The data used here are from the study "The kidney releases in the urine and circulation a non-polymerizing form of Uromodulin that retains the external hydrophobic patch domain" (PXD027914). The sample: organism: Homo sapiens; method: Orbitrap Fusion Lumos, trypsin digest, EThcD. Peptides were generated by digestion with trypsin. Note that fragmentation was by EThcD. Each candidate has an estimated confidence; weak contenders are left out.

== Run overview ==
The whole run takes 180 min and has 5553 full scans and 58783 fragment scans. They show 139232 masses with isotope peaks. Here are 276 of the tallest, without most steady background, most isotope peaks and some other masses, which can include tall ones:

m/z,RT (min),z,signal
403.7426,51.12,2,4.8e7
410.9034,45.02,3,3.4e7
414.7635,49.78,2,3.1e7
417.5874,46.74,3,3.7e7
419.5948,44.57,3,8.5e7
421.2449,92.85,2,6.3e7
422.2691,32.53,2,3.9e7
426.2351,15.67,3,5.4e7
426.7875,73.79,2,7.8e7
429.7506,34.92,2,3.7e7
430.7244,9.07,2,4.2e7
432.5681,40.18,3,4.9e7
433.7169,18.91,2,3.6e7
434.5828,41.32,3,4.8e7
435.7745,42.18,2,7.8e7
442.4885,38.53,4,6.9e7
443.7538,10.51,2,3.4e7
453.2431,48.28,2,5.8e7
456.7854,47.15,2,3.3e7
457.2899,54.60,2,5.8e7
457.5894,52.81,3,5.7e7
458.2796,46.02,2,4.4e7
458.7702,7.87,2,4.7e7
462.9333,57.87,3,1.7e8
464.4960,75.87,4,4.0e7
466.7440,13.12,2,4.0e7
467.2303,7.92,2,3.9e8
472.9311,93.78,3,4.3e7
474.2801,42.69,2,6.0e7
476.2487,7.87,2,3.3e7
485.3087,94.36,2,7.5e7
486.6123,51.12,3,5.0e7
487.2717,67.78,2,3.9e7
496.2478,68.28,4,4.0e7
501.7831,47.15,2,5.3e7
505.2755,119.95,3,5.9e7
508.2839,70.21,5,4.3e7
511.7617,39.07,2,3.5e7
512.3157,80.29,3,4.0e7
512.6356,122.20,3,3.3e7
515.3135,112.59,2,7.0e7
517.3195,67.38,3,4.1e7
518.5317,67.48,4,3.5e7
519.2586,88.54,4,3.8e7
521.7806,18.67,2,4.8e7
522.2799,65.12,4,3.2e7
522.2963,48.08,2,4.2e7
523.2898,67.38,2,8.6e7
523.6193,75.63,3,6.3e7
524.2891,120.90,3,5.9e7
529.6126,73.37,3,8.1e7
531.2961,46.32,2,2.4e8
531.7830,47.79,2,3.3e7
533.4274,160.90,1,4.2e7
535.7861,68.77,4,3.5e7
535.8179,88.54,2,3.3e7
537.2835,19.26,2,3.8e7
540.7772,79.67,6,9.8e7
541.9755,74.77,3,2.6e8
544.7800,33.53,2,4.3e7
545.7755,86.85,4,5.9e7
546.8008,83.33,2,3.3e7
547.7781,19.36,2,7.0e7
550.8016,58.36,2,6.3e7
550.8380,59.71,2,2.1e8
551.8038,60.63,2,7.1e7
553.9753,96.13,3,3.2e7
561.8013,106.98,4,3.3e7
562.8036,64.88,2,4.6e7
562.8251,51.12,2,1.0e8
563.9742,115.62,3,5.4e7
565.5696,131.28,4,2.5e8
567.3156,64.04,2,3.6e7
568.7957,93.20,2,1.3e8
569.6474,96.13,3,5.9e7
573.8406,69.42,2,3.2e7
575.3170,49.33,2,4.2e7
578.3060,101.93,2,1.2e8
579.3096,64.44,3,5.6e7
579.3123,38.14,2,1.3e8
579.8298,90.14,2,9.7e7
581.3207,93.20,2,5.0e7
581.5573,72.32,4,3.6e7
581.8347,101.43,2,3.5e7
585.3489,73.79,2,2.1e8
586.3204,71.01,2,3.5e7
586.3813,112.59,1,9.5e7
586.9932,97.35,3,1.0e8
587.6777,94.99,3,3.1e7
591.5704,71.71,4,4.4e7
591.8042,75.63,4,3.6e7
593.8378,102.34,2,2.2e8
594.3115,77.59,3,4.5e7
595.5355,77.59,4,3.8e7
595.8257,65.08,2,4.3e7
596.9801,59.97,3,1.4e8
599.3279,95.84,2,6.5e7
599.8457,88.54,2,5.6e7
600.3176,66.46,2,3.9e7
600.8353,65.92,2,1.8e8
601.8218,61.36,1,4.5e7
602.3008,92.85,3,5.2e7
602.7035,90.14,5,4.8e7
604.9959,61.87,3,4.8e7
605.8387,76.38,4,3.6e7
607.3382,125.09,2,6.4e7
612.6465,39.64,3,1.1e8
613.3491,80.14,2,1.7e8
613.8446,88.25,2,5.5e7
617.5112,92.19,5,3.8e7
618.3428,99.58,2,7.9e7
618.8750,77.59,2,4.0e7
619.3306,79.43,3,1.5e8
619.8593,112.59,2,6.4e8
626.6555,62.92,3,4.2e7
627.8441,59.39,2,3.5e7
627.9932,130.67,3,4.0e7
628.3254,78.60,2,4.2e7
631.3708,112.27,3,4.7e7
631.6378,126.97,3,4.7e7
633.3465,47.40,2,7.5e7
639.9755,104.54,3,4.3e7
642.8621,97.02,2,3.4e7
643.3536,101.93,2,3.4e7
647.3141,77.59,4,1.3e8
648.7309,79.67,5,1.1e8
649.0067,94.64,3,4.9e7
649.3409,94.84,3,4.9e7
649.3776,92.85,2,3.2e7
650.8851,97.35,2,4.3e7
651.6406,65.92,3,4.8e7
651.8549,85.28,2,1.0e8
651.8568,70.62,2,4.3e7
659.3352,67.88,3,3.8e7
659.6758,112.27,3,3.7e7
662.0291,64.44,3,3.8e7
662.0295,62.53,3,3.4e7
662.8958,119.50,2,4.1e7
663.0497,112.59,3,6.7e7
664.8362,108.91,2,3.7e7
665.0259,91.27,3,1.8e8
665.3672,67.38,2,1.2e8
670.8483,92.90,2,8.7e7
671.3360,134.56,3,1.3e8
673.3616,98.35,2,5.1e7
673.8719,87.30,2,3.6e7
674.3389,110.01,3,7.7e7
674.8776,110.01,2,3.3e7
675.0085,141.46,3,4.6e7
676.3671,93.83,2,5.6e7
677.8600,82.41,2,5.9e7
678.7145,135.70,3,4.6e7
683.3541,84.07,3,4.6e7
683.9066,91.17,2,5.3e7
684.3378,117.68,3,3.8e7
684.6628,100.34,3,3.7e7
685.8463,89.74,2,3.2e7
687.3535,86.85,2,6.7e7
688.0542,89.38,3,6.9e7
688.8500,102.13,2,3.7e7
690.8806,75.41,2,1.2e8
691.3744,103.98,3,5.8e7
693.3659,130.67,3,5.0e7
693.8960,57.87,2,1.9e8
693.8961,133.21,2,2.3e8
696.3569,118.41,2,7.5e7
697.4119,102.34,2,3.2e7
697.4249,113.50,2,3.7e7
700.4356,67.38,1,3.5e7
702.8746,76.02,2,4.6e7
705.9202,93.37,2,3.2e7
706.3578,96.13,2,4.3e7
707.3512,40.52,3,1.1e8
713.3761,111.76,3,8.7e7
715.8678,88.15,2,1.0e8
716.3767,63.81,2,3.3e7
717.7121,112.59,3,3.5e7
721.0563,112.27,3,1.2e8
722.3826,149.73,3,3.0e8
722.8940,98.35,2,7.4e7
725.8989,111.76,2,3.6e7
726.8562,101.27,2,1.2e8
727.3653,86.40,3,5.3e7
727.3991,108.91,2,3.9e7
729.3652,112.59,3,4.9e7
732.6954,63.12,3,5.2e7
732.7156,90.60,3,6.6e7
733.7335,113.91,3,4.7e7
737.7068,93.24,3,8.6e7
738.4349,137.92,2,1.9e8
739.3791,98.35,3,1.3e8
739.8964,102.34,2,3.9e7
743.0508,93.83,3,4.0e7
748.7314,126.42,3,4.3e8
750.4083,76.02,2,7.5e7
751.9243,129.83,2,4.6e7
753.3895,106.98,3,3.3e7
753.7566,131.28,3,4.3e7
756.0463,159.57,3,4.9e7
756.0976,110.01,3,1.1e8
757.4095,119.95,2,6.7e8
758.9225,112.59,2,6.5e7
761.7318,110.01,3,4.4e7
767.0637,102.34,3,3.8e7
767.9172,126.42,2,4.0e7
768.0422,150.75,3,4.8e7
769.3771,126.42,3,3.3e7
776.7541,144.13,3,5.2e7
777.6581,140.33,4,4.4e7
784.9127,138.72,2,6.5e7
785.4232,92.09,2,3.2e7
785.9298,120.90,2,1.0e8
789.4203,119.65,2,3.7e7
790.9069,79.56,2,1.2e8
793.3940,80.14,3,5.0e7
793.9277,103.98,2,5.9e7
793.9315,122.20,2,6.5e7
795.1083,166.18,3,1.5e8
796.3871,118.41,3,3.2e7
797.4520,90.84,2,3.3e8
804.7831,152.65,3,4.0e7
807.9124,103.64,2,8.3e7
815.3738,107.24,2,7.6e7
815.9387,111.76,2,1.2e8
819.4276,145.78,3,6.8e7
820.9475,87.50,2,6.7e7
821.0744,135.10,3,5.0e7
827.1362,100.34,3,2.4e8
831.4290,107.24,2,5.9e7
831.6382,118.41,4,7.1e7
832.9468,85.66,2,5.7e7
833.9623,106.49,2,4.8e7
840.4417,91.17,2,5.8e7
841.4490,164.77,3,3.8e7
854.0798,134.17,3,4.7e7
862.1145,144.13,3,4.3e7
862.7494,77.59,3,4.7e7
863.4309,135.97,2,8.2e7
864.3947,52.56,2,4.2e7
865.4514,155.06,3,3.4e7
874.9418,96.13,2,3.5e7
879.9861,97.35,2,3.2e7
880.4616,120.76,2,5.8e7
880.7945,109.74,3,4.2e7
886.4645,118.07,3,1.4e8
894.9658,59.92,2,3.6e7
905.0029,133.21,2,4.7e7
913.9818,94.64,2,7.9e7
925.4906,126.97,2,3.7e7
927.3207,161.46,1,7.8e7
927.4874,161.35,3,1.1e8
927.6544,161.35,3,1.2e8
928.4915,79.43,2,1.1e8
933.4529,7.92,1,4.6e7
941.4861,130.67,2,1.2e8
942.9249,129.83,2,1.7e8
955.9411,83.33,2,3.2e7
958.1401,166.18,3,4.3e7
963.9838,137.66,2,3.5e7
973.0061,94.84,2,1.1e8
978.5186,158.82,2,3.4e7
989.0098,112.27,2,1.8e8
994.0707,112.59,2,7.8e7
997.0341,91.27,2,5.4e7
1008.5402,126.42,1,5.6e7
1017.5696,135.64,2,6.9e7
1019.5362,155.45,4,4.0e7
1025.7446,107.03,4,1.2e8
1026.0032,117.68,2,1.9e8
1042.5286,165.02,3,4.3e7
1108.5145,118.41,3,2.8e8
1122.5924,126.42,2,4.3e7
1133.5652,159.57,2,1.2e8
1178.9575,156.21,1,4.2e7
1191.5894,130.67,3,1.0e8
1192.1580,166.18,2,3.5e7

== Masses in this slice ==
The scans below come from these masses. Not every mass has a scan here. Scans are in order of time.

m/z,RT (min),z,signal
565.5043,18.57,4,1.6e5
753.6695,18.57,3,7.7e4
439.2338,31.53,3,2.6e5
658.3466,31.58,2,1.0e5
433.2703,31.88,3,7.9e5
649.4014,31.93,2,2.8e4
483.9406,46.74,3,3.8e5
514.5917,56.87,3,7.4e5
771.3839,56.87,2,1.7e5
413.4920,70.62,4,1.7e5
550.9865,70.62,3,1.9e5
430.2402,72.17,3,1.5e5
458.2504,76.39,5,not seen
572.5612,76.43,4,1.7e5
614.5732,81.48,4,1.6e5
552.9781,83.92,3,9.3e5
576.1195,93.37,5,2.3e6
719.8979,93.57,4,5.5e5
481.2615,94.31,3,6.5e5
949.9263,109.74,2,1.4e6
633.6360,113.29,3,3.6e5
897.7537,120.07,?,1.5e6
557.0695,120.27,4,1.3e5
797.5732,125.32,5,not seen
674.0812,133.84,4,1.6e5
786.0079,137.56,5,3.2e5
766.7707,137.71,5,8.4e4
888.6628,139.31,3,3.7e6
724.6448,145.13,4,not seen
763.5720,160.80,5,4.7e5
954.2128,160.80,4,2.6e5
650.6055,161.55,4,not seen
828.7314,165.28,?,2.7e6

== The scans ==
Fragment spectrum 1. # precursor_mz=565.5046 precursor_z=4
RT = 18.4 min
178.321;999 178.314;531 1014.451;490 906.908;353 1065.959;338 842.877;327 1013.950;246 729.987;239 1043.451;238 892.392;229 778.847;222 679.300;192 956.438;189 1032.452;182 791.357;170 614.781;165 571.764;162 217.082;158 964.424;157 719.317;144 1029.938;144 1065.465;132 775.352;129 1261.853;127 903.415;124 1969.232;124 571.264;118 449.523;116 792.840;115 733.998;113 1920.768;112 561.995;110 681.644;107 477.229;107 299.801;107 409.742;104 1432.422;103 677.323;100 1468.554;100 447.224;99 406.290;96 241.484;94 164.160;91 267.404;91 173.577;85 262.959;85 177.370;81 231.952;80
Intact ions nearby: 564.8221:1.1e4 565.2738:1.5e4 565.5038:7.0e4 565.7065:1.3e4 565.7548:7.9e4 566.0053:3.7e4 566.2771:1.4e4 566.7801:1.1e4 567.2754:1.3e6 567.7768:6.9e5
Call: SEDKAQDAAAHSEQAQQDMAK
Match probability: 0.99
Close rivals: none close
Peak identities: [(681.644, "y19 3+"), (775.352, "z7"), (903.415, "z8"), (1032.452, "z9"), (792.840, "z15 2+"), (892.392, "z17 2+"), (956.438, "z18 2+"), (1013.950, "z19 2+"), (719.317, "z20 3+"), (217.082, "b2"), (477.229, "c4"), (571.264, "c11 2+"), (614.781, "c12 2+"), (679.300, "c13 2+"), (778.847, "c15 2+"), (842.877, "c16 2+"), (906.908, "c17 2+"), (964.424, "c18 2+"), (1029.938, "c19 2+"), (1065.465, "c20 2+"), (571.764, "c11 2+ M+1"), (1014.451, "z19 2+ M+1")]

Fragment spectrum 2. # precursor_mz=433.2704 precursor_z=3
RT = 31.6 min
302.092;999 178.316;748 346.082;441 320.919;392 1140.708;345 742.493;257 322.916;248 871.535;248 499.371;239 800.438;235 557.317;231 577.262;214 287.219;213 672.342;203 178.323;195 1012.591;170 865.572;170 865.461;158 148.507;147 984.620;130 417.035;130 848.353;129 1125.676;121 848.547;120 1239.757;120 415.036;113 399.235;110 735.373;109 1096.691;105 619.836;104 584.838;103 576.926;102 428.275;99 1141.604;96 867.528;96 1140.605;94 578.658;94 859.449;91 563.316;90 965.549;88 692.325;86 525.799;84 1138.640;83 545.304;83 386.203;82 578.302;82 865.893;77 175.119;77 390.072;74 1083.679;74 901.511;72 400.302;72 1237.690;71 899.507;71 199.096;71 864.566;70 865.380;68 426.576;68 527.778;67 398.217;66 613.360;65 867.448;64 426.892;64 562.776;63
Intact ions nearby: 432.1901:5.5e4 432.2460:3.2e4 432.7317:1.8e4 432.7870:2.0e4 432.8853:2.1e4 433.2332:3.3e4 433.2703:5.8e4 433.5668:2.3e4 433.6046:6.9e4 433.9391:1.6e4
Call: RLLVKDEIVGR
Match probability: 0.99
Close rivals: none close
Peak identities: [(175.119, "y1"), (428.275, "z4"), (557.317, "z5"), (672.342, "z6"), (800.438, "z7"), (899.507, "z8"), (1012.591, "z9"), (1125.676, "z10"), (287.219, "c2"), (400.302, "c3"), (499.371, "c4"), (742.493, "c6"), (871.535, "c7"), (984.620, "c8"), (1083.679, "c9"), (1140.708, "c10")]

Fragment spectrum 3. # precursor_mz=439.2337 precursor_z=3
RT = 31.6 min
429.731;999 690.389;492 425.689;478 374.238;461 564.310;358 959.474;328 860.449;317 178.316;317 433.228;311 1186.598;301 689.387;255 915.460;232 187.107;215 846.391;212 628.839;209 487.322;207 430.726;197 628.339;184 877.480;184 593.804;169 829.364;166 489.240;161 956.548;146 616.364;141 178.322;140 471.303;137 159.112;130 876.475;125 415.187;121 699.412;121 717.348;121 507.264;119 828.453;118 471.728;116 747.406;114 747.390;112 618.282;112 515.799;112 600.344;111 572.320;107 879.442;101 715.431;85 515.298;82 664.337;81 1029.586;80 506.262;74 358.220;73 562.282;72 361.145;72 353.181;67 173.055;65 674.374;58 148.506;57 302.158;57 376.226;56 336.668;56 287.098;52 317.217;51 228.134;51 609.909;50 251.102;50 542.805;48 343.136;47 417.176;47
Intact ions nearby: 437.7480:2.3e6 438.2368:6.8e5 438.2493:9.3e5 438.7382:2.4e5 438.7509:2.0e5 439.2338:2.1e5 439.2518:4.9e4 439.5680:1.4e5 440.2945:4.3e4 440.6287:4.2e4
Call: DGNGKEVEIGIGK
Match probability: 0.99
Close rivals: none close
Peak identities: [(317.217, "y3"), (159.112, "y3 2+"), (374.238, "y4"), (487.322, "y5"), (616.364, "y6"), (715.431, "y7"), (1029.586, "y10"), (515.298, "y10 2+"), (572.320, "y11 2+"), (358.220, "z4"), (471.303, "z5"), (600.344, "z6"), (699.412, "z7"), (828.453, "z8"), (956.548, "z9"), (564.310, "z11 2+"), (173.055, "b2"), (287.098, "b3"), (829.364, "b8"), (415.187, "b8 2+"), (471.728, "b9 2+"), (361.145, "c4"), (489.240, "c5"), (618.282, "c6"), (717.348, "c7"), (846.391, "c8"), (959.474, "c9"), (1186.598, "c12"), (593.804, "c12 2+"), (187.107, "y2-NH3"), (433.228, "parent-H2O 3+"), (228.134, "GIG internal")]

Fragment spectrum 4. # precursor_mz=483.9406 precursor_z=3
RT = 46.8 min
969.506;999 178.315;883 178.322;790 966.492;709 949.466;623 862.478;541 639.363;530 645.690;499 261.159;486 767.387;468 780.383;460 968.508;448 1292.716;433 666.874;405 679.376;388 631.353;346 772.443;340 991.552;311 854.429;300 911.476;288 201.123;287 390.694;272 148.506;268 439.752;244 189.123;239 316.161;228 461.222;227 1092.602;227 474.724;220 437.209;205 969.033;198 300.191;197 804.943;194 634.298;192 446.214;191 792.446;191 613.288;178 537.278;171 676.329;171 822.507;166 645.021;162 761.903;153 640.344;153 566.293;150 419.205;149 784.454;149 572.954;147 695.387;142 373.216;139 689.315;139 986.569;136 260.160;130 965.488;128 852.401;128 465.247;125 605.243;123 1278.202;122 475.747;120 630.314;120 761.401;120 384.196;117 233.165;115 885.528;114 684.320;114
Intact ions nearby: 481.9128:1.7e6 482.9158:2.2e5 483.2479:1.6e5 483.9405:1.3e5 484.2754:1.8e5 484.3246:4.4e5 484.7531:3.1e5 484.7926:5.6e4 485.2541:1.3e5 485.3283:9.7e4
Call: TAFQTLKPSTLSR
Match probability: 0.99
Close rivals: none close
Peak identities: [(639.363, "y11 2+"), (772.443, "z7"), (885.528, "z8"), (986.569, "z9"), (631.353, "z11 2+"), (666.874, "z12 2+"), (465.247, "c4"), (566.293, "c5"), (679.376, "c6"), (991.552, "c9"), (1092.602, "c10"), (1292.716, "c12")]

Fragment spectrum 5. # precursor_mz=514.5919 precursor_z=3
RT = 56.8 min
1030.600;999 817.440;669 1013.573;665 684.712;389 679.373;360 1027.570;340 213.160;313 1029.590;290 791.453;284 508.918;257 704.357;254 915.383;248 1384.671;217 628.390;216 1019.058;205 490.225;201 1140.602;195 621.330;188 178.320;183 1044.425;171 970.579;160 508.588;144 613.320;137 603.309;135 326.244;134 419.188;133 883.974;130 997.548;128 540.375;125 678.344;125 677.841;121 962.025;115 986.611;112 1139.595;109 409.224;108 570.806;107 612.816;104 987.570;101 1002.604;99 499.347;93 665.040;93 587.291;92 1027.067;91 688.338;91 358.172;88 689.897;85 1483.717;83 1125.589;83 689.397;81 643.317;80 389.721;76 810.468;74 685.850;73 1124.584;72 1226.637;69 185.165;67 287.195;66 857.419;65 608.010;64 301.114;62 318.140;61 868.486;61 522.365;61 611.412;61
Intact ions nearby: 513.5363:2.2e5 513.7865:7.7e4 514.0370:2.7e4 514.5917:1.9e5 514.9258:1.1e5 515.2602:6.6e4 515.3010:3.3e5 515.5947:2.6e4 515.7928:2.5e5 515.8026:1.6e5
Call: NGETGFEYELVKR
Match probability: 0.99
Close rivals: none close
Peak identities: [(1140.602, "y9"), (570.806, "y9 2+"), (621.330, "y10 2+"), (685.850, "y11 2+"), (287.195, "z2"), (499.347, "z4"), (628.390, "z5"), (791.453, "z6"), (1124.584, "z9"), (613.320, "z10 2+"), (677.841, "z11 2+"), (301.114, "b3"), (318.140, "c3"), (419.188, "c4"), (915.383, "c8"), (1044.425, "c9"), (1384.671, "c12"), (612.816, "y10-NH3 2+"), (1125.589, "z9+H"), (1226.637, "z10+H"), (508.588, "parent-H2O 3+"), (508.918, "parent-NH3 3+"), (678.344, "z11 2+ M+1")]

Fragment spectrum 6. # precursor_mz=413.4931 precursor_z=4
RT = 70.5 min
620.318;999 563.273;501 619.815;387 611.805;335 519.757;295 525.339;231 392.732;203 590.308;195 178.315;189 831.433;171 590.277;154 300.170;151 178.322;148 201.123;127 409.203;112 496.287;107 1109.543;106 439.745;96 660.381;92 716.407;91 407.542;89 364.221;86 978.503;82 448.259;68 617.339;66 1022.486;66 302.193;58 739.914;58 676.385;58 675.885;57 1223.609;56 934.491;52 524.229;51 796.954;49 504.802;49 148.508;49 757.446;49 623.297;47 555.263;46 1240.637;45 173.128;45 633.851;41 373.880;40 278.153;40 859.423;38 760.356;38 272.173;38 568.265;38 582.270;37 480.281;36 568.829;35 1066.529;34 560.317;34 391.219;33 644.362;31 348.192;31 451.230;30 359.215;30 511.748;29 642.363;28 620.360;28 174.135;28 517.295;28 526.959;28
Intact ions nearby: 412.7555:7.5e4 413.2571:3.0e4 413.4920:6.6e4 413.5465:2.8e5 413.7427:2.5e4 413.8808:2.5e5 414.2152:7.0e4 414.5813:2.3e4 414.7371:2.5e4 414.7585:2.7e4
Call: RQGKPVDPLQFLPR
Match probability: 0.90
Close rivals: none close
Peak identities: [(272.173, "y2"), (660.381, "y5"), (644.362, "z5"), (757.446, "z6"), (675.885, "z12 2+"), (739.914, "z13 2+"), (391.219, "b7 2+"), (439.745, "b8 2+"), (496.287, "b9 2+"), (560.317, "b10 2+"), (373.880, "b10 3+"), (633.851, "b11 2+"), (174.135, "c1"), (302.193, "c2"), (359.215, "c3"), (448.259, "c8 2+"), (504.802, "c9 2+"), (568.829, "c10 2+"), (642.363, "c11 2+"), (676.385, "z12 2+ M+1")]

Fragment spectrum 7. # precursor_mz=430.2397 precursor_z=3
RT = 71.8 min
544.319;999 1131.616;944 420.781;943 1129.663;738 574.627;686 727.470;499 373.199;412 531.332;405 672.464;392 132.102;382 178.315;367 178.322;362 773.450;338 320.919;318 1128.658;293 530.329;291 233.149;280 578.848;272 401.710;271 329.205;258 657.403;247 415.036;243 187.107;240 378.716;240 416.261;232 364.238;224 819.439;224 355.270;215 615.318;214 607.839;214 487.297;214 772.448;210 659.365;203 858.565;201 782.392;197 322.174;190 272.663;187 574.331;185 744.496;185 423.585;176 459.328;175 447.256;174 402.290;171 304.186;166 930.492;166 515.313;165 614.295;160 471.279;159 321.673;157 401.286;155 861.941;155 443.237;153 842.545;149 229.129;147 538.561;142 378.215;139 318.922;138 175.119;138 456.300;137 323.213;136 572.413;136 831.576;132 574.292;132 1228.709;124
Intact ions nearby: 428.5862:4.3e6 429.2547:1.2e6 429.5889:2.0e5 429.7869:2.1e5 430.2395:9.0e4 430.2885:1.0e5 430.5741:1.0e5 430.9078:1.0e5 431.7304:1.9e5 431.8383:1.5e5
Call: LAGTSAMIGALQR
Match probability: 0.98
Close rivals: none close
Peak identities: [(175.119, "y1"), (416.261, "y3"), (487.297, "y4"), (544.319, "y5"), (272.663, "y5 2+"), (657.403, "y6"), (329.205, "y6 2+"), (471.279, "z4"), (930.492, "z9"), (447.256, "c5"), (819.439, "c9"), (1131.616, "c12"), (614.295, "b7-H2O")]

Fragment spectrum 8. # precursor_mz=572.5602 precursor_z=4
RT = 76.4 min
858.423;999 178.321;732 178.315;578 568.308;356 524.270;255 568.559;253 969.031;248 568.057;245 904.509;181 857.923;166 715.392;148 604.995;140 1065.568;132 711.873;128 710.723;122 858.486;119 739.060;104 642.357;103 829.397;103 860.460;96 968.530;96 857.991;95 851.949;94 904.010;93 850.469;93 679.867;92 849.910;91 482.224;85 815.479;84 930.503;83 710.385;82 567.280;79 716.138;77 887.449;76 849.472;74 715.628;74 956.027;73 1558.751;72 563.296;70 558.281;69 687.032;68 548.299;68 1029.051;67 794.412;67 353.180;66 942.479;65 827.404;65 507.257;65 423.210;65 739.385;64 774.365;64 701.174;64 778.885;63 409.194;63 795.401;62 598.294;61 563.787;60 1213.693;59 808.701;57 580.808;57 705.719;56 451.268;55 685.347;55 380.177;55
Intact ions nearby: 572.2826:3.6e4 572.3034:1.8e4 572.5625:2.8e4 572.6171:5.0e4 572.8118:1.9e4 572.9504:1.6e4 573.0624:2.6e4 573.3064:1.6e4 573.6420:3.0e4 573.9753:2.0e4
Call: GTGFLPKPDLTITITPHEHGR
Match probability: 0.99
Close rivals: none close
Peak identities: [(524.270, "y9 2+"), (580.808, "y10 2+"), (642.357, "y17 3+"), (710.385, "y19 3+"), (353.180, "z3"), (482.224, "z4"), (409.194, "z7 2+"), (679.867, "z12 2+"), (815.479, "c8"), (930.503, "c9"), (904.010, "c17 2+"), (968.530, "c18 2+"), (1065.568, "c20 2+"), (710.723, "c20 3+"), (568.057, "parent-H2O 4+"), (568.308, "parent-NH3 4+"), (568.559, "parent-NH3 4+ M+1"), (904.509, "c17 2+ M+1")]

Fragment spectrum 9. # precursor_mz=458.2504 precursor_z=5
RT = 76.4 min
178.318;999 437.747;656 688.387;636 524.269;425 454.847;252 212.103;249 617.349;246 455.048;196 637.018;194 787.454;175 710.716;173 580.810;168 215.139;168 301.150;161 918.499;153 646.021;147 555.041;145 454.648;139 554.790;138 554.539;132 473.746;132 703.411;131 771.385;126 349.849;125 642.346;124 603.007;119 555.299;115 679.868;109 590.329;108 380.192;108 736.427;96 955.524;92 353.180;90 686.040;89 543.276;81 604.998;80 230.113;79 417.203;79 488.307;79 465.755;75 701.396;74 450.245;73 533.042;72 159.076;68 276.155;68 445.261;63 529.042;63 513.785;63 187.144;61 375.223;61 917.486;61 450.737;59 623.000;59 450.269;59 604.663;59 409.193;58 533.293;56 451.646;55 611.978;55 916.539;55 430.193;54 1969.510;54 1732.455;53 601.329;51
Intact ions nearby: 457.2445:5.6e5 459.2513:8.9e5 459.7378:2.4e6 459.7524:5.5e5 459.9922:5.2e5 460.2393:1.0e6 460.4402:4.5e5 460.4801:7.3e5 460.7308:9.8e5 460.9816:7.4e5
Same neutral mass as scan 8, at another charge and at about the same time. The peaks in common include scan 8's c20 3+, y9 2+, y10 2+, z3, z7 2+ and z12 2+.
Call: GTGFLPKPDLTITITPHEHGR
Match probability: 0.99
Close rivals: none close
Peak identities: [(417.203, "y7 2+"), (473.746, "y8 2+"), (524.269, "y9 2+"), (349.849, "y9 3+"), (580.810, "y10 2+"), (604.663, "y16 3+"), (353.180, "z3"), (409.193, "z7 2+"), (679.868, "z12 2+"), (637.018, "z17 3+"), (159.076, "b2"), (701.396, "b7"), (513.785, "b10 2+"), (380.192, "c4"), (590.329, "c6"), (465.755, "c9 2+"), (736.427, "c14 2+"), (603.007, "c17 3+"), (646.021, "c18 3+"), (710.716, "c20 3+"), (454.648, "parent-H2O 5+"), (454.847, "parent-NH3 5+"), (455.048, "parent-NH3 5+ M+1"), (604.998, "y16 3+ M+1")]

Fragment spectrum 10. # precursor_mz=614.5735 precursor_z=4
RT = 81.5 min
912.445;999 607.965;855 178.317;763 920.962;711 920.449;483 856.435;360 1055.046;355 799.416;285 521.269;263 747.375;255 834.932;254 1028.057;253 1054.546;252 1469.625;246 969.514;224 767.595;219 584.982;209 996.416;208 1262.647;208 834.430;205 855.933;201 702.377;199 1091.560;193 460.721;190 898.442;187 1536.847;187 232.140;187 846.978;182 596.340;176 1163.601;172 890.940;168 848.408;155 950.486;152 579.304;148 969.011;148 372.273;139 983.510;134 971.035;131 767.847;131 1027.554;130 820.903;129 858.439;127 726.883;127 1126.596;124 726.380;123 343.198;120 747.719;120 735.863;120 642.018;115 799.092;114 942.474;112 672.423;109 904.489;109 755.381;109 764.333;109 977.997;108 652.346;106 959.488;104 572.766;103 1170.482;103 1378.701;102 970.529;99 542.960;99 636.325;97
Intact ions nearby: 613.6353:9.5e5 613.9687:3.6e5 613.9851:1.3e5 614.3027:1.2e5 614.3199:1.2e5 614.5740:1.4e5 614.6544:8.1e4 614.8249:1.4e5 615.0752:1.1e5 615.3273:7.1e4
Call: ISGLNATLAQNIVSHRDENGAFK
Match probability: 0.99
Close rivals: none close
Peak identities: [(950.486, "y17 2+"), (764.333, "z7"), (460.721, "z8 2+"), (572.766, "z10 2+"), (735.863, "z13 2+"), (942.474, "z17 2+"), (977.997, "z18 2+"), (1091.560, "z20 2+"), (1536.847, "c15"), (846.978, "c16 2+"), (904.489, "c17 2+"), (969.011, "c18 2+"), (1054.546, "c20 2+"), (1163.601, "c22 2+"), (521.269, "z5+H"), (969.514, "c18 2+ M+1"), (1055.046, "c20 2+ M+1")]

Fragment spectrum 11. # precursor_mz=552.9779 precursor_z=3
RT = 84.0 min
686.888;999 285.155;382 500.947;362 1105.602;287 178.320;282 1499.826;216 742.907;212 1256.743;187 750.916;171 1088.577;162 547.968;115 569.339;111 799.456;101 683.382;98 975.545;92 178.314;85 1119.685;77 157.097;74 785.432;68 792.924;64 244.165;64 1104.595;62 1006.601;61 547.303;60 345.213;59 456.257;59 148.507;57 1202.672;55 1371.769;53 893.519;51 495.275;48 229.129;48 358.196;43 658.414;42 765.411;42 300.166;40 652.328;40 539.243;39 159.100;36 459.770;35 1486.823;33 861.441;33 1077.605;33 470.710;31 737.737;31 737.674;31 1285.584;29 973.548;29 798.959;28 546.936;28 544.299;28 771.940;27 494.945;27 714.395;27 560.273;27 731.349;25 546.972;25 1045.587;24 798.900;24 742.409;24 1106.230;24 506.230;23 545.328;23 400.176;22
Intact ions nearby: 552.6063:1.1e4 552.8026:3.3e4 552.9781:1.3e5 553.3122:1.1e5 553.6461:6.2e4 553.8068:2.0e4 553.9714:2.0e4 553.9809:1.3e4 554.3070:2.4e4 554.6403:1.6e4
Call: GVQPGINLPLLHDQR
Match probability: 0.99
Close rivals: none close
Peak identities: [(1105.602, "y9"), (686.888, "y12 2+"), (750.916, "y13 2+"), (500.947, "y13 3+"), (159.100, "z1"), (539.243, "z4"), (652.328, "z5"), (765.411, "z6"), (975.545, "z8"), (1202.672, "z10"), (742.907, "z13 2+"), (157.097, "b2"), (285.155, "b3"), (456.257, "c5"), (569.339, "c6"), (683.382, "c7"), (893.519, "c9"), (1006.601, "c10"), (1119.685, "c11"), (1256.743, "c12"), (1371.769, "c13"), (1499.826, "c14"), (973.548, "y8-H2O"), (1088.577, "y9-NH3"), (544.299, "y9-H2O 2+"), (742.409, "y13-NH3 2+"), (546.972, "parent-H2O 3+"), (547.303, "parent-NH3 3+")]

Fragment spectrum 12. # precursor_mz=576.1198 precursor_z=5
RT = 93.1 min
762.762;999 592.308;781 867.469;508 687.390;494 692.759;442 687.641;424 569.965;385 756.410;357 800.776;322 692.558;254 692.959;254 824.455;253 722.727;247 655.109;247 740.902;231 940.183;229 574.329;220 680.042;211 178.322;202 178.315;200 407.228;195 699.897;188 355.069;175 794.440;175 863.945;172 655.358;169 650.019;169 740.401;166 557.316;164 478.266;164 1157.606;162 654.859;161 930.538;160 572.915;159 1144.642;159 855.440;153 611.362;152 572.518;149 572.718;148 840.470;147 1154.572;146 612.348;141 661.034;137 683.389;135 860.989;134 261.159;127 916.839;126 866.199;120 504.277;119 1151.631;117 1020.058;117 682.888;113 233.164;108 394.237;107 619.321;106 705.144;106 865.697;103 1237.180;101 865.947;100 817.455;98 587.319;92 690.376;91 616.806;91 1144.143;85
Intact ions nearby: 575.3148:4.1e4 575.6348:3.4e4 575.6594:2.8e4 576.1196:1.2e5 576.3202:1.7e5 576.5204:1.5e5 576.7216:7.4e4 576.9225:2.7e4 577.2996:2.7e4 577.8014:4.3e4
Call: IFEANKPLLSHPDKIYPGQTLRIPE
Match probability: 0.99
Close rivals: none close
Peak identities: [(587.319, "y10 2+"), (611.362, "z5"), (840.470, "z7"), (1157.606, "z10"), (699.897, "z12 2+"), (650.019, "z17 3+"), (762.762, "z20 3+"), (800.776, "z21 3+"), (824.455, "z22 3+"), (867.469, "z23 3+"), (261.159, "b2"), (557.316, "b10 2+"), (655.358, "b17 3+"), (407.228, "c3"), (478.266, "c4"), (592.308, "c5"), (817.455, "c7"), (930.538, "c8"), (682.888, "c12 2+"), (740.401, "c13 2+"), (860.989, "c15 2+"), (574.329, "c15 3+"), (661.034, "c17 3+"), (680.042, "c18 3+"), (722.727, "c19 3+"), (756.410, "c20 3+"), (233.164, "a2"), (572.518, "parent-H2O 5+"), (572.718, "parent-NH3 5+"), (572.915, "parent-NH3 5+ M+1"), (683.389, "c12 2+ M+1"), (740.902, "c13 2+ M+1")]

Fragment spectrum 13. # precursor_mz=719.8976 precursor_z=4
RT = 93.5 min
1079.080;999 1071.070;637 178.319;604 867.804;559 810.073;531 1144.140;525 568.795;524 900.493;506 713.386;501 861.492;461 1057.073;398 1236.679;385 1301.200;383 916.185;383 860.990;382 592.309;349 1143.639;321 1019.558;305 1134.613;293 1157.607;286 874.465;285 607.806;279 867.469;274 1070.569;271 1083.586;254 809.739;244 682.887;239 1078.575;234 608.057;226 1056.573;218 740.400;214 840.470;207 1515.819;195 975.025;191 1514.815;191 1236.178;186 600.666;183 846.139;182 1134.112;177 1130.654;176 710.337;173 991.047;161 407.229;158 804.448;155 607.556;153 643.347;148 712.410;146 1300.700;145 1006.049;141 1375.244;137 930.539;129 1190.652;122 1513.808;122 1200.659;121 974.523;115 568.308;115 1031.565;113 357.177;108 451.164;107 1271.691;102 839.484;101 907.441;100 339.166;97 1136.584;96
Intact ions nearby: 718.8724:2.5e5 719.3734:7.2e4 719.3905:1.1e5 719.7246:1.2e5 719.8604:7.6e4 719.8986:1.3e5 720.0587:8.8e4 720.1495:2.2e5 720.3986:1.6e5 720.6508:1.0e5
Same neutral mass as scan 12, in a different charge state and at about the same time. Recurring here: scan 12's c5, c8, c12 2+, c13 2+, c15 2+, z7, z10 and z23 3+.
Call: IFEANKPLLSHPDKIYPGQTLRIPE
Match probability: 0.99
Close rivals: none close
Peak identities: [(712.410, "z6"), (840.470, "z7"), (1157.607, "z10"), (1513.808, "z13"), (874.465, "z15 2+"), (974.523, "z17 2+"), (1143.639, "z20 2+"), (1200.659, "z21 2+"), (1236.178, "z22 2+"), (1300.700, "z23 2+"), (867.469, "z23 3+"), (407.229, "c3"), (592.309, "c5"), (930.539, "c8"), (1130.654, "c10"), (682.887, "c12 2+"), (740.400, "c13 2+"), (804.448, "c14 2+"), (860.990, "c15 2+"), (991.047, "c17 2+"), (1019.558, "c18 2+"), (1083.586, "c19 2+"), (1134.112, "c20 2+"), (1190.652, "c21 2+"), (846.139, "c22 3+"), (916.185, "c24 3+"), (1079.080, "y19-NH3 2+"), (1271.691, "z11+H"), (1514.815, "z13+H"), (861.492, "c15 2+ M+1"), (867.804, "z23 3+ M+1"), (975.025, "z17 2+ M+1"), (1134.613, "c20 2+ M+1"), (1144.140, "z20 2+ M+1"), (1236.679, "z22 2+ M+1"), (1301.200, "z23 2+ M+1"), (1515.819, "z13+H M+1")]

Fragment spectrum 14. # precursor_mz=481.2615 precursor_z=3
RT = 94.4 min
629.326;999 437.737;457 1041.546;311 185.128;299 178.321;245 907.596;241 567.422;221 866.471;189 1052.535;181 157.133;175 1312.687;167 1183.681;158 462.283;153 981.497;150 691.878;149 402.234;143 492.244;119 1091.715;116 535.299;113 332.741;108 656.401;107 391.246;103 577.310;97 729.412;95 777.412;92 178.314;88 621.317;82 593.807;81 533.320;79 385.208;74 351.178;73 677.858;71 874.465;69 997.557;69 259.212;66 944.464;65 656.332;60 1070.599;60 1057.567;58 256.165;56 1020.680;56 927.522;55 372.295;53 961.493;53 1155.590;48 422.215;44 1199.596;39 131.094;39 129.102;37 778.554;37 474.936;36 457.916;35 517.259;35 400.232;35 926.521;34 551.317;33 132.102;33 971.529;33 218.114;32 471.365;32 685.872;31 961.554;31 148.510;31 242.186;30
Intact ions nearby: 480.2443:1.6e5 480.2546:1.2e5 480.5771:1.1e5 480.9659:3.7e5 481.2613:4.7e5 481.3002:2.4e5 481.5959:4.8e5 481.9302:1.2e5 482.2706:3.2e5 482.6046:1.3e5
Call: ALAEDIVHDAFIK
Match probability: 0.95
Close rivals: none close
Peak identities: [(1057.567, "y9"), (593.807, "y10 2+"), (629.326, "y11 2+"), (685.872, "y12 2+"), (131.094, "z1"), (391.246, "z3"), (462.283, "z4"), (577.310, "z5"), (926.521, "z8"), (1041.546, "z9"), (621.317, "z11 2+"), (677.858, "z12 2+"), (185.128, "b2"), (256.165, "b3"), (385.208, "b4"), (402.234, "c4"), (517.259, "c5"), (729.412, "c7"), (866.471, "c8"), (981.497, "c9"), (1052.535, "c10"), (1199.596, "c11"), (1312.687, "c12"), (129.102, "y1-H2O"), (242.186, "y2-H2O"), (927.522, "z8+H"), (157.133, "a2")]

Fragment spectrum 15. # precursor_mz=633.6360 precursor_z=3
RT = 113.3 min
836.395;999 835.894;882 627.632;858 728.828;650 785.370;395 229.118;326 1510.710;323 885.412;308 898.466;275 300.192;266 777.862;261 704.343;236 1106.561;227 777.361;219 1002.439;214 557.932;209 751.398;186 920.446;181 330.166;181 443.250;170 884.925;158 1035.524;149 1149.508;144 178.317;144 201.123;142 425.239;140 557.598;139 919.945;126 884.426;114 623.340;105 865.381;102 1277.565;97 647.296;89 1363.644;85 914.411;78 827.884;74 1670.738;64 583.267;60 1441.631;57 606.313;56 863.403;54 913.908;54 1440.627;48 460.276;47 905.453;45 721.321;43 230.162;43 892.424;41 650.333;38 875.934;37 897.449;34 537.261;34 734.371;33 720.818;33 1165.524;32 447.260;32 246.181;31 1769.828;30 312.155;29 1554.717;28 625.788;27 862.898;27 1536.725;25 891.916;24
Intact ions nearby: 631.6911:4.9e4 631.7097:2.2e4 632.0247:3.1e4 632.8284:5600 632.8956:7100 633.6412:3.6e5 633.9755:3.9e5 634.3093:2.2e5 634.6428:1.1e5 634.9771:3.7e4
Call: DLTLYQFHAC(cam)PFC(cam)VK
Match probability: 0.99
Close rivals: none close
Peak identities: [(246.181, "y2"), (650.333, "y5"), (1165.524, "y9"), (583.267, "y9 2+"), (647.296, "y10 2+"), (728.828, "y11 2+"), (785.370, "y12 2+"), (835.894, "y13 2+"), (557.598, "y13 3+"), (230.162, "z2"), (537.261, "z4"), (865.381, "z7"), (1002.439, "z8"), (1149.508, "z9"), (1277.565, "z10"), (1440.627, "z11"), (720.818, "z11 2+"), (777.361, "z12 2+"), (827.884, "z13 2+"), (884.426, "z14 2+"), (229.118, "b2"), (330.166, "b3"), (443.250, "b4"), (606.313, "b5"), (734.371, "b6"), (460.276, "c4"), (623.340, "c5"), (751.398, "c6"), (898.466, "c7"), (1035.524, "c8"), (1106.561, "c9"), (1363.644, "c11"), (1510.710, "c12"), (1670.738, "c13"), (885.412, "c14 2+"), (1441.631, "z11+H"), (1554.717, "z12+H"), (312.155, "b3-H2O"), (425.239, "b4-H2O"), (201.123, "a2"), (627.632, "parent-H2O 3+"), (557.932, "y13 3+ M+1"), (721.321, "z11 2+ M+1"), (777.862, "z12 2+ M+1"), (836.395, "y13 2+ M+1"), (884.925, "z14 2+ M+1")]

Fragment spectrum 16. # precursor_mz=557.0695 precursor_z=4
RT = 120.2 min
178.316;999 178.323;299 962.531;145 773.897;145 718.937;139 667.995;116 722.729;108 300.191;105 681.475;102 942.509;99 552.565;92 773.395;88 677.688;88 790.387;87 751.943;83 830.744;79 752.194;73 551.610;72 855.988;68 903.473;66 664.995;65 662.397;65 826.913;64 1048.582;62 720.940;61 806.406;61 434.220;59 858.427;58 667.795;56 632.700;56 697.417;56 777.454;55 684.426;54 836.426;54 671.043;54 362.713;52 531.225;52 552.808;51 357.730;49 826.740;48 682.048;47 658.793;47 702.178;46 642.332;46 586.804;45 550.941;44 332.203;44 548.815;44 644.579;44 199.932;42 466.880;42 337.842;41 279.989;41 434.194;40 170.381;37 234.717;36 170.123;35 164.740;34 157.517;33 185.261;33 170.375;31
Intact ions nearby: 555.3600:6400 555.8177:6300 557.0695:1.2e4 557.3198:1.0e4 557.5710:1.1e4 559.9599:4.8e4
Call: LTADVTGDLTFHGVTKPILVK
Match probability: 0.90
Close rivals: none close
Peak identities: [(671.043, "y19 3+"), (681.475, "z6"), (662.397, "z12 2+"), (718.937, "z13 2+"), (962.531, "z18 2+"), (790.387, "c8"), (903.473, "c9"), (773.395, "c15 2+"), (942.509, "c18 2+"), (1048.582, "c20 2+"), (552.565, "parent-H2O 4+"), (552.808, "parent-NH3 4+"), (773.897, "c15 2+ M+1")]

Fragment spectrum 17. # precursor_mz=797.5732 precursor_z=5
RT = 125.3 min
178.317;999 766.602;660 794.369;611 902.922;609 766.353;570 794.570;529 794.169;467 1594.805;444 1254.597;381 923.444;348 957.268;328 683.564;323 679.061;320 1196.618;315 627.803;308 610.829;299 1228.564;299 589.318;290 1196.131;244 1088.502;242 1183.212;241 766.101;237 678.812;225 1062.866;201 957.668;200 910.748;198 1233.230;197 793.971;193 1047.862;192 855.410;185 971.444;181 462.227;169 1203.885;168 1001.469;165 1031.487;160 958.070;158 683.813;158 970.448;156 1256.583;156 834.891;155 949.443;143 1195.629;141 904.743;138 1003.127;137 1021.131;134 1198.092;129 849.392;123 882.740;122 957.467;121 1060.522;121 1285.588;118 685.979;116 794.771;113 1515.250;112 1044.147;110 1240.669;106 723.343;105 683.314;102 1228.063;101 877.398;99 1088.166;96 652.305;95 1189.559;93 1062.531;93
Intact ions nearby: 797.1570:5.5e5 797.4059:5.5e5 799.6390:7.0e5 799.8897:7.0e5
Call: FHHISTDEVYGDLHGVDDLFTETTPYAPSSPYSASK
Match probability: 0.90
Close rivals: none close
Peak identities: [(923.444, "y9"), (462.227, "y9 2+"), (1254.597, "y12"), (627.803, "y12 2+"), (1031.487, "y19 2+"), (1044.147, "z29 3+"), (1228.564, "z34 3+"), (910.748, "b24 3+"), (1021.131, "b27 3+"), (855.410, "c7"), (652.305, "c11 2+"), (834.891, "c14 2+"), (970.448, "c17 2+"), (882.740, "c23 3+"), (1003.127, "c26 3+"), (1088.166, "c29 3+"), (1203.885, "c32 3+"), (1256.583, "c34 3+"), (1285.588, "c35 3+"), (793.971, "parent-H2O 5+"), (794.169, "parent-NH3 5+"), (794.369, "parent-NH3 5+ M+1"), (794.570, "parent-NH3 5+ M+2"), (794.771, "parent-NH3 5+ M+3"), (1088.502, "c29 3+ M+1")]

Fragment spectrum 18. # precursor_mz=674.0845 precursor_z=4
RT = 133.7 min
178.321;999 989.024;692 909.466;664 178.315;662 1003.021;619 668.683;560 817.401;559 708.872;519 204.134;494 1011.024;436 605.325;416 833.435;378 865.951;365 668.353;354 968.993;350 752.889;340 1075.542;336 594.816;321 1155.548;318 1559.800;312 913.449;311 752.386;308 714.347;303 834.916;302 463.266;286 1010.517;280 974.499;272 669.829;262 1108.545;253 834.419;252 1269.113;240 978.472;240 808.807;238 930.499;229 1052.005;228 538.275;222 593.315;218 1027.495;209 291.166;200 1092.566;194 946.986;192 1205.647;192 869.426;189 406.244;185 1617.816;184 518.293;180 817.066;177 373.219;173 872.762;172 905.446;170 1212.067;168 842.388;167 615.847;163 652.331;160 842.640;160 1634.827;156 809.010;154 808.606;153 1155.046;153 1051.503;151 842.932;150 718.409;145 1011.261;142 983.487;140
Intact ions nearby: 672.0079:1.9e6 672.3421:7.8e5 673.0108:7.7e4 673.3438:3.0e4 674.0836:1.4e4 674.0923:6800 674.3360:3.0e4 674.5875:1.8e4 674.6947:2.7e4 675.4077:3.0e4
Call: MLSMLFETGHPWLTFKDPC(cam)NLR
Match probability: 0.90
Close rivals: none close
Peak identities: [(817.066, "y20 3+"), (834.419, "z13 2+"), (913.449, "z15 2+"), (1051.503, "z17 2+"), (593.315, "c5"), (869.426, "c7"), (1027.495, "c9"), (968.993, "c16 2+"), (1155.046, "c19 2+"), (1212.067, "c20 2+"), (669.829, "parent-NH3 4+"), (834.916, "z13 2+ M+1"), (1052.005, "z17 2+ M+1"), (1155.548, "c19 2+ M+1")]

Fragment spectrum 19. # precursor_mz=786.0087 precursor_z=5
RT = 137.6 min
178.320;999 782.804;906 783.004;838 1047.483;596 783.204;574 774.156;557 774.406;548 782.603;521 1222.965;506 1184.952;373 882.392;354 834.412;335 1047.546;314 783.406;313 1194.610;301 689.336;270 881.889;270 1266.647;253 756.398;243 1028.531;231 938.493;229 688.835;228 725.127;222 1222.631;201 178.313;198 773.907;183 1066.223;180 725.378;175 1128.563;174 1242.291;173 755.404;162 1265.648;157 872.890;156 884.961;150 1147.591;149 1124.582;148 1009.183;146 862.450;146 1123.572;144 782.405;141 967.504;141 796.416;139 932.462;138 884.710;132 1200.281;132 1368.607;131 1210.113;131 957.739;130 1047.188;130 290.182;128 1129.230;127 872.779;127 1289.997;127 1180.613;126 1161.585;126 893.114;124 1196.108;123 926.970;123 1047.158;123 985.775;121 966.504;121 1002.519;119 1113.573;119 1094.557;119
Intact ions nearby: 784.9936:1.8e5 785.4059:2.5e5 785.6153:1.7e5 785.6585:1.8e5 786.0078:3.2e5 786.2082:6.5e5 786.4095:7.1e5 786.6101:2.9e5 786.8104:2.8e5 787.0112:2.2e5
Call: KGSGVVTAADIQLDHDVEIVNPDHVIANLASNGALNMK
Match probability: 0.90
Close rivals: none close
Peak identities: [(834.412, "y8"), (1266.647, "y37 3+"), (1002.519, "z10"), (1047.188, "z29 3+"), (1094.557, "z31 3+"), (1242.291, "z36 3+"), (290.182, "c3"), (755.404, "c15 2+"), (862.450, "c17 2+"), (926.970, "c18 2+"), (1196.108, "c23 2+"), (1066.223, "c31 3+"), (1222.631, "c36 3+"), (782.405, "parent-H2O 5+"), (782.603, "parent-NH3 5+"), (782.804, "parent-NH3 5+ M+1"), (783.004, "parent-NH3 5+ M+2"), (783.204, "parent-NH3 5+ M+3"), (1222.965, "c36 3+ M+1")]

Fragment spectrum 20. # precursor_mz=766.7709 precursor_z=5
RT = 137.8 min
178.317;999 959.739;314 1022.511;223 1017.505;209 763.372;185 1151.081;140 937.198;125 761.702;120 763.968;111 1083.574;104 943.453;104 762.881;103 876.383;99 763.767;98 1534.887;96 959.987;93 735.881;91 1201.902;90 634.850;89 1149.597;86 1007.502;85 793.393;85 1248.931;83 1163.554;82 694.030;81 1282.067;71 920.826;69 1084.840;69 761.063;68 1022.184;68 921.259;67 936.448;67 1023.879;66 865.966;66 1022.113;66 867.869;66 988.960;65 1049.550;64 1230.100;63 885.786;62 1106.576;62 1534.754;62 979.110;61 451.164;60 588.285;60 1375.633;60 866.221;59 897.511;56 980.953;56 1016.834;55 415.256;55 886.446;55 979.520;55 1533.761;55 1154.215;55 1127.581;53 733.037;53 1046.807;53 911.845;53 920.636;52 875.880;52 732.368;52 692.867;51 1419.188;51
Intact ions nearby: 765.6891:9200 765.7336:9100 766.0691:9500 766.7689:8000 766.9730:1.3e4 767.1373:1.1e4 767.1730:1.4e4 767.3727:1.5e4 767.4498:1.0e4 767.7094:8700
Call: AQGVKPLGEEGKGDSDWVLLDMDDVIVHM(ox)MTSNAR
Match probability: 0.45
Close rivals: AQGVKPLGEEGKGDSDWVLLDMDDVIVHMM(ox)TSNAR (0.35); AQGVKPLGEEGKGDSDWVLLDM(ox)DDVIVHMMTSNAR (0.10)
Localization is not certain.
Peak identities (best match): [(588.285, "y10 2+"), (875.880, "y15 2+"), (988.960, "y17 2+"), (867.869, "z15 2+"), (980.953, "z17 2+"), (1282.067, "z22 2+"), (694.030, "b20 3+"), (732.368, "b21 3+"), (897.511, "c9"), (1083.574, "c11"), (634.850, "c13 2+"), (735.881, "c15 2+"), (793.393, "c16 2+"), (876.383, "y15 2+ M+1")]

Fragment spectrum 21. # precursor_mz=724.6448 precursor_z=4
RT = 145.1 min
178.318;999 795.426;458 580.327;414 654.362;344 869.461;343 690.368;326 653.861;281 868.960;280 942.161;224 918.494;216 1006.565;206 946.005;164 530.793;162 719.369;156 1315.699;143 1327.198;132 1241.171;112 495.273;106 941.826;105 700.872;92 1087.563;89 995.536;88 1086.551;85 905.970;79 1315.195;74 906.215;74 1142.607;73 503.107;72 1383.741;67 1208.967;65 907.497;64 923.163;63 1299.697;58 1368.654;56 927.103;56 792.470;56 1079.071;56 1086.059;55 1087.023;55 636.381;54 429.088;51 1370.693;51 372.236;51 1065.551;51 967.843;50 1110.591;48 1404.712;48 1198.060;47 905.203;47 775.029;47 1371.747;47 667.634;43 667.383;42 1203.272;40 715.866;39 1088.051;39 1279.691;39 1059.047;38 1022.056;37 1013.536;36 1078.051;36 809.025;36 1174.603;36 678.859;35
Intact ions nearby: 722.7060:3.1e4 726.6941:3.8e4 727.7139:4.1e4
Call: HLALPSGVDVAVFPPC(cam)LHINQVVDGLK
Match probability: 0.99
Close rivals: none close
Peak identities: [(795.426, "y14 2+"), (868.960, "y15 2+"), (918.494, "y16 2+"), (1110.591, "y20 2+"), (690.368, "z12 2+"), (946.005, "z17 2+"), (995.536, "z18 2+"), (1174.603, "z22 2+"), (1315.195, "z25 2+"), (1371.747, "z26 2+"), (495.273, "b10 2+"), (530.793, "b11 2+"), (580.327, "b12 2+"), (653.861, "b13 2+"), (636.381, "c6"), (792.470, "c8"), (907.497, "c9"), (1006.565, "c10"), (1241.171, "c23 2+"), (1327.198, "c25 2+"), (1383.741, "c26 2+"), (654.362, "b13 2+ M+1"), (869.461, "y15 2+ M+1"), (1315.699, "z25 2+ M+1")]

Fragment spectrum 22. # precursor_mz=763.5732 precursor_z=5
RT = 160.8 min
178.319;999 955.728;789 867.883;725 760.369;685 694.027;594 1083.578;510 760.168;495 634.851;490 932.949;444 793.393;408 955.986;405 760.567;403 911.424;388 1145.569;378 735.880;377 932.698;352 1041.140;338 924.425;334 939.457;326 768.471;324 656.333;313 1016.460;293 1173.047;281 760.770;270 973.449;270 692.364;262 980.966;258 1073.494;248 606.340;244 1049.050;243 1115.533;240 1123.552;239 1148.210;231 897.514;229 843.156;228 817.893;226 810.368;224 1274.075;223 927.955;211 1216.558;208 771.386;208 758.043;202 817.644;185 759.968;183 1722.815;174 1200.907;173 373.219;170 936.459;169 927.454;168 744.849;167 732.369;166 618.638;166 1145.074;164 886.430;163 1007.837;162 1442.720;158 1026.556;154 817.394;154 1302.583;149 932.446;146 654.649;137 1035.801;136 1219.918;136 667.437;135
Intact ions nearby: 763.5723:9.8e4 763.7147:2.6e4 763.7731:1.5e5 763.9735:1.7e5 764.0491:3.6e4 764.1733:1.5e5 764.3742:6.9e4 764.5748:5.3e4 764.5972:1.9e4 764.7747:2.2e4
Call: AQGVKPLGEEGKGDSDWVLLDMDDVIVHMMTSNAR
Match probability: 0.99
Close rivals: none close
Peak identities: [(744.849, "y13 2+"), (867.883, "y15 2+"), (924.425, "y16 2+"), (980.966, "y17 2+"), (1115.533, "z19 2+"), (1173.047, "z20 2+"), (1216.558, "z21 2+"), (1274.075, "z22 2+"), (1302.583, "z23 2+"), (911.424, "z24 3+"), (973.449, "z26 3+"), (1016.460, "z27 3+"), (1148.210, "z31 3+"), (927.454, "b18 2+"), (618.638, "b18 3+"), (656.333, "b19 3+"), (694.027, "b20 3+"), (732.369, "b21 3+"), (373.219, "c4"), (768.471, "c8"), (897.514, "c9"), (1026.556, "c10"), (1083.578, "c11"), (606.340, "c12 2+"), (634.851, "c13 2+"), (692.364, "c14 2+"), (735.880, "c15 2+"), (793.393, "c16 2+"), (886.430, "c17 2+"), (1049.050, "c20 2+"), (1442.720, "c27 2+"), (1007.837, "c28 3+"), (759.968, "parent-H2O 5+"), (760.168, "parent-NH3 5+"), (760.369, "parent-NH3 5+ M+1"), (760.567, "parent-NH3 5+ M+2"), (760.770, "parent-NH3 5+ M+3"), (927.955, "b18 2+ M+1")]

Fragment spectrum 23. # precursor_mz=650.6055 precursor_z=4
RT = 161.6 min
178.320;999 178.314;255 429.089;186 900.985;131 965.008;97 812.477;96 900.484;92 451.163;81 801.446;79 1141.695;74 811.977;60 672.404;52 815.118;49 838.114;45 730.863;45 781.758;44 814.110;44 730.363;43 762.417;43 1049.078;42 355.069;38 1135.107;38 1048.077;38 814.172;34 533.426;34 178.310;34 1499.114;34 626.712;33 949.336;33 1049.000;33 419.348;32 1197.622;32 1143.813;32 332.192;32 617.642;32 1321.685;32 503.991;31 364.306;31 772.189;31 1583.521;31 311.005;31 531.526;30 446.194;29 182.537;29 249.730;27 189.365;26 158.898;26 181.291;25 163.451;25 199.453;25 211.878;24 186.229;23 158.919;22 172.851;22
Call: SGLGQVIEVLKDVPGISFTHFMPK
Match probability: 0.90
Close rivals: none close
Peak identities: [(762.417, "y20 3+"), (730.363, "z13 2+"), (900.484, "z16 2+"), (965.008, "z17 2+"), (1135.107, "z20 2+"), (332.192, "c4"), (672.404, "c7"), (801.446, "c8"), (1141.695, "c11"), (811.977, "c16 2+"), (1048.077, "c20 2+"), (730.863, "z13 2+ M+1"), (812.477, "c16 2+ M+1"), (900.985, "z16 2+ M+1")]

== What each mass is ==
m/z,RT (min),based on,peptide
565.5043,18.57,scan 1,SEDKAQDAAAHSEQAQQDMAK
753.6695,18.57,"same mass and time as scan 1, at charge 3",SEDKAQDAAAHSEQAQQDMAK
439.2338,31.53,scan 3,DGNGKEVEIGIGK
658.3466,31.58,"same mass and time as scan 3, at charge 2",DGNGKEVEIGIGK
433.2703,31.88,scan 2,RLLVKDEIVGR
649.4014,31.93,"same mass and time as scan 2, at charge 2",RLLVKDEIVGR
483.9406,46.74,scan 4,TAFQTLKPSTLSR
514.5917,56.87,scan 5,NGETGFEYELVKR
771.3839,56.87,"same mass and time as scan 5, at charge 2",NGETGFEYELVKR
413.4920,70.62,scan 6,RQGKPVDPLQFLPR
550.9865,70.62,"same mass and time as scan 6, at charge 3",RQGKPVDPLQFLPR
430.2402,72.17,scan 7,LAGTSAMIGALQR
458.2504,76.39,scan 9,GTGFLPKPDLTITITPHEHGR
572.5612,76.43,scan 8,GTGFLPKPDLTITITPHEHGR
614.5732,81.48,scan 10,ISGLNATLAQNIVSHRDENGAFK
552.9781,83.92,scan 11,GVQPGINLPLLHDQR
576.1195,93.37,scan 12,IFEANKPLLSHPDKIYPGQTLRIPE
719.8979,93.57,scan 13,IFEANKPLLSHPDKIYPGQTLRIPE
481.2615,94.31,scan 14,ALAEDIVHDAFIK
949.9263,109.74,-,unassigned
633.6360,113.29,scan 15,DLTLYQFHAC(cam)PFC(cam)VK
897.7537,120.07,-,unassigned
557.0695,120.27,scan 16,LTADVTGDLTFHGVTKPILVK
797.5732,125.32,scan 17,FHHISTDEVYGDLHGVDDLFTETTPYAPSSPYSASK
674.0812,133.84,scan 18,MLSMLFETGHPWLTFKDPC(cam)NLR
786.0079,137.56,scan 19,KGSGVVTAADIQLDHDVEIVNPDHVIANLASNGALNMK
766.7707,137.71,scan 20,AQGVKPLGEEGKGDSDWVLLDMDDVIVHM(ox)MTSNAR (site uncertain)
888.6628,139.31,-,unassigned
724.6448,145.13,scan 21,HLALPSGVDVAVFPPC(cam)LHINQVVDGLK
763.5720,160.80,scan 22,AQGVKPLGEEGKGDSDWVLLDMDDVIVHMMTSNAR
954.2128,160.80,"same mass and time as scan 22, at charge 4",AQGVKPLGEEGKGDSDWVLLDMDDVIVHMMTSNAR
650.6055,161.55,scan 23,SGLGQVIEVLKDVPGISFTHFMPK
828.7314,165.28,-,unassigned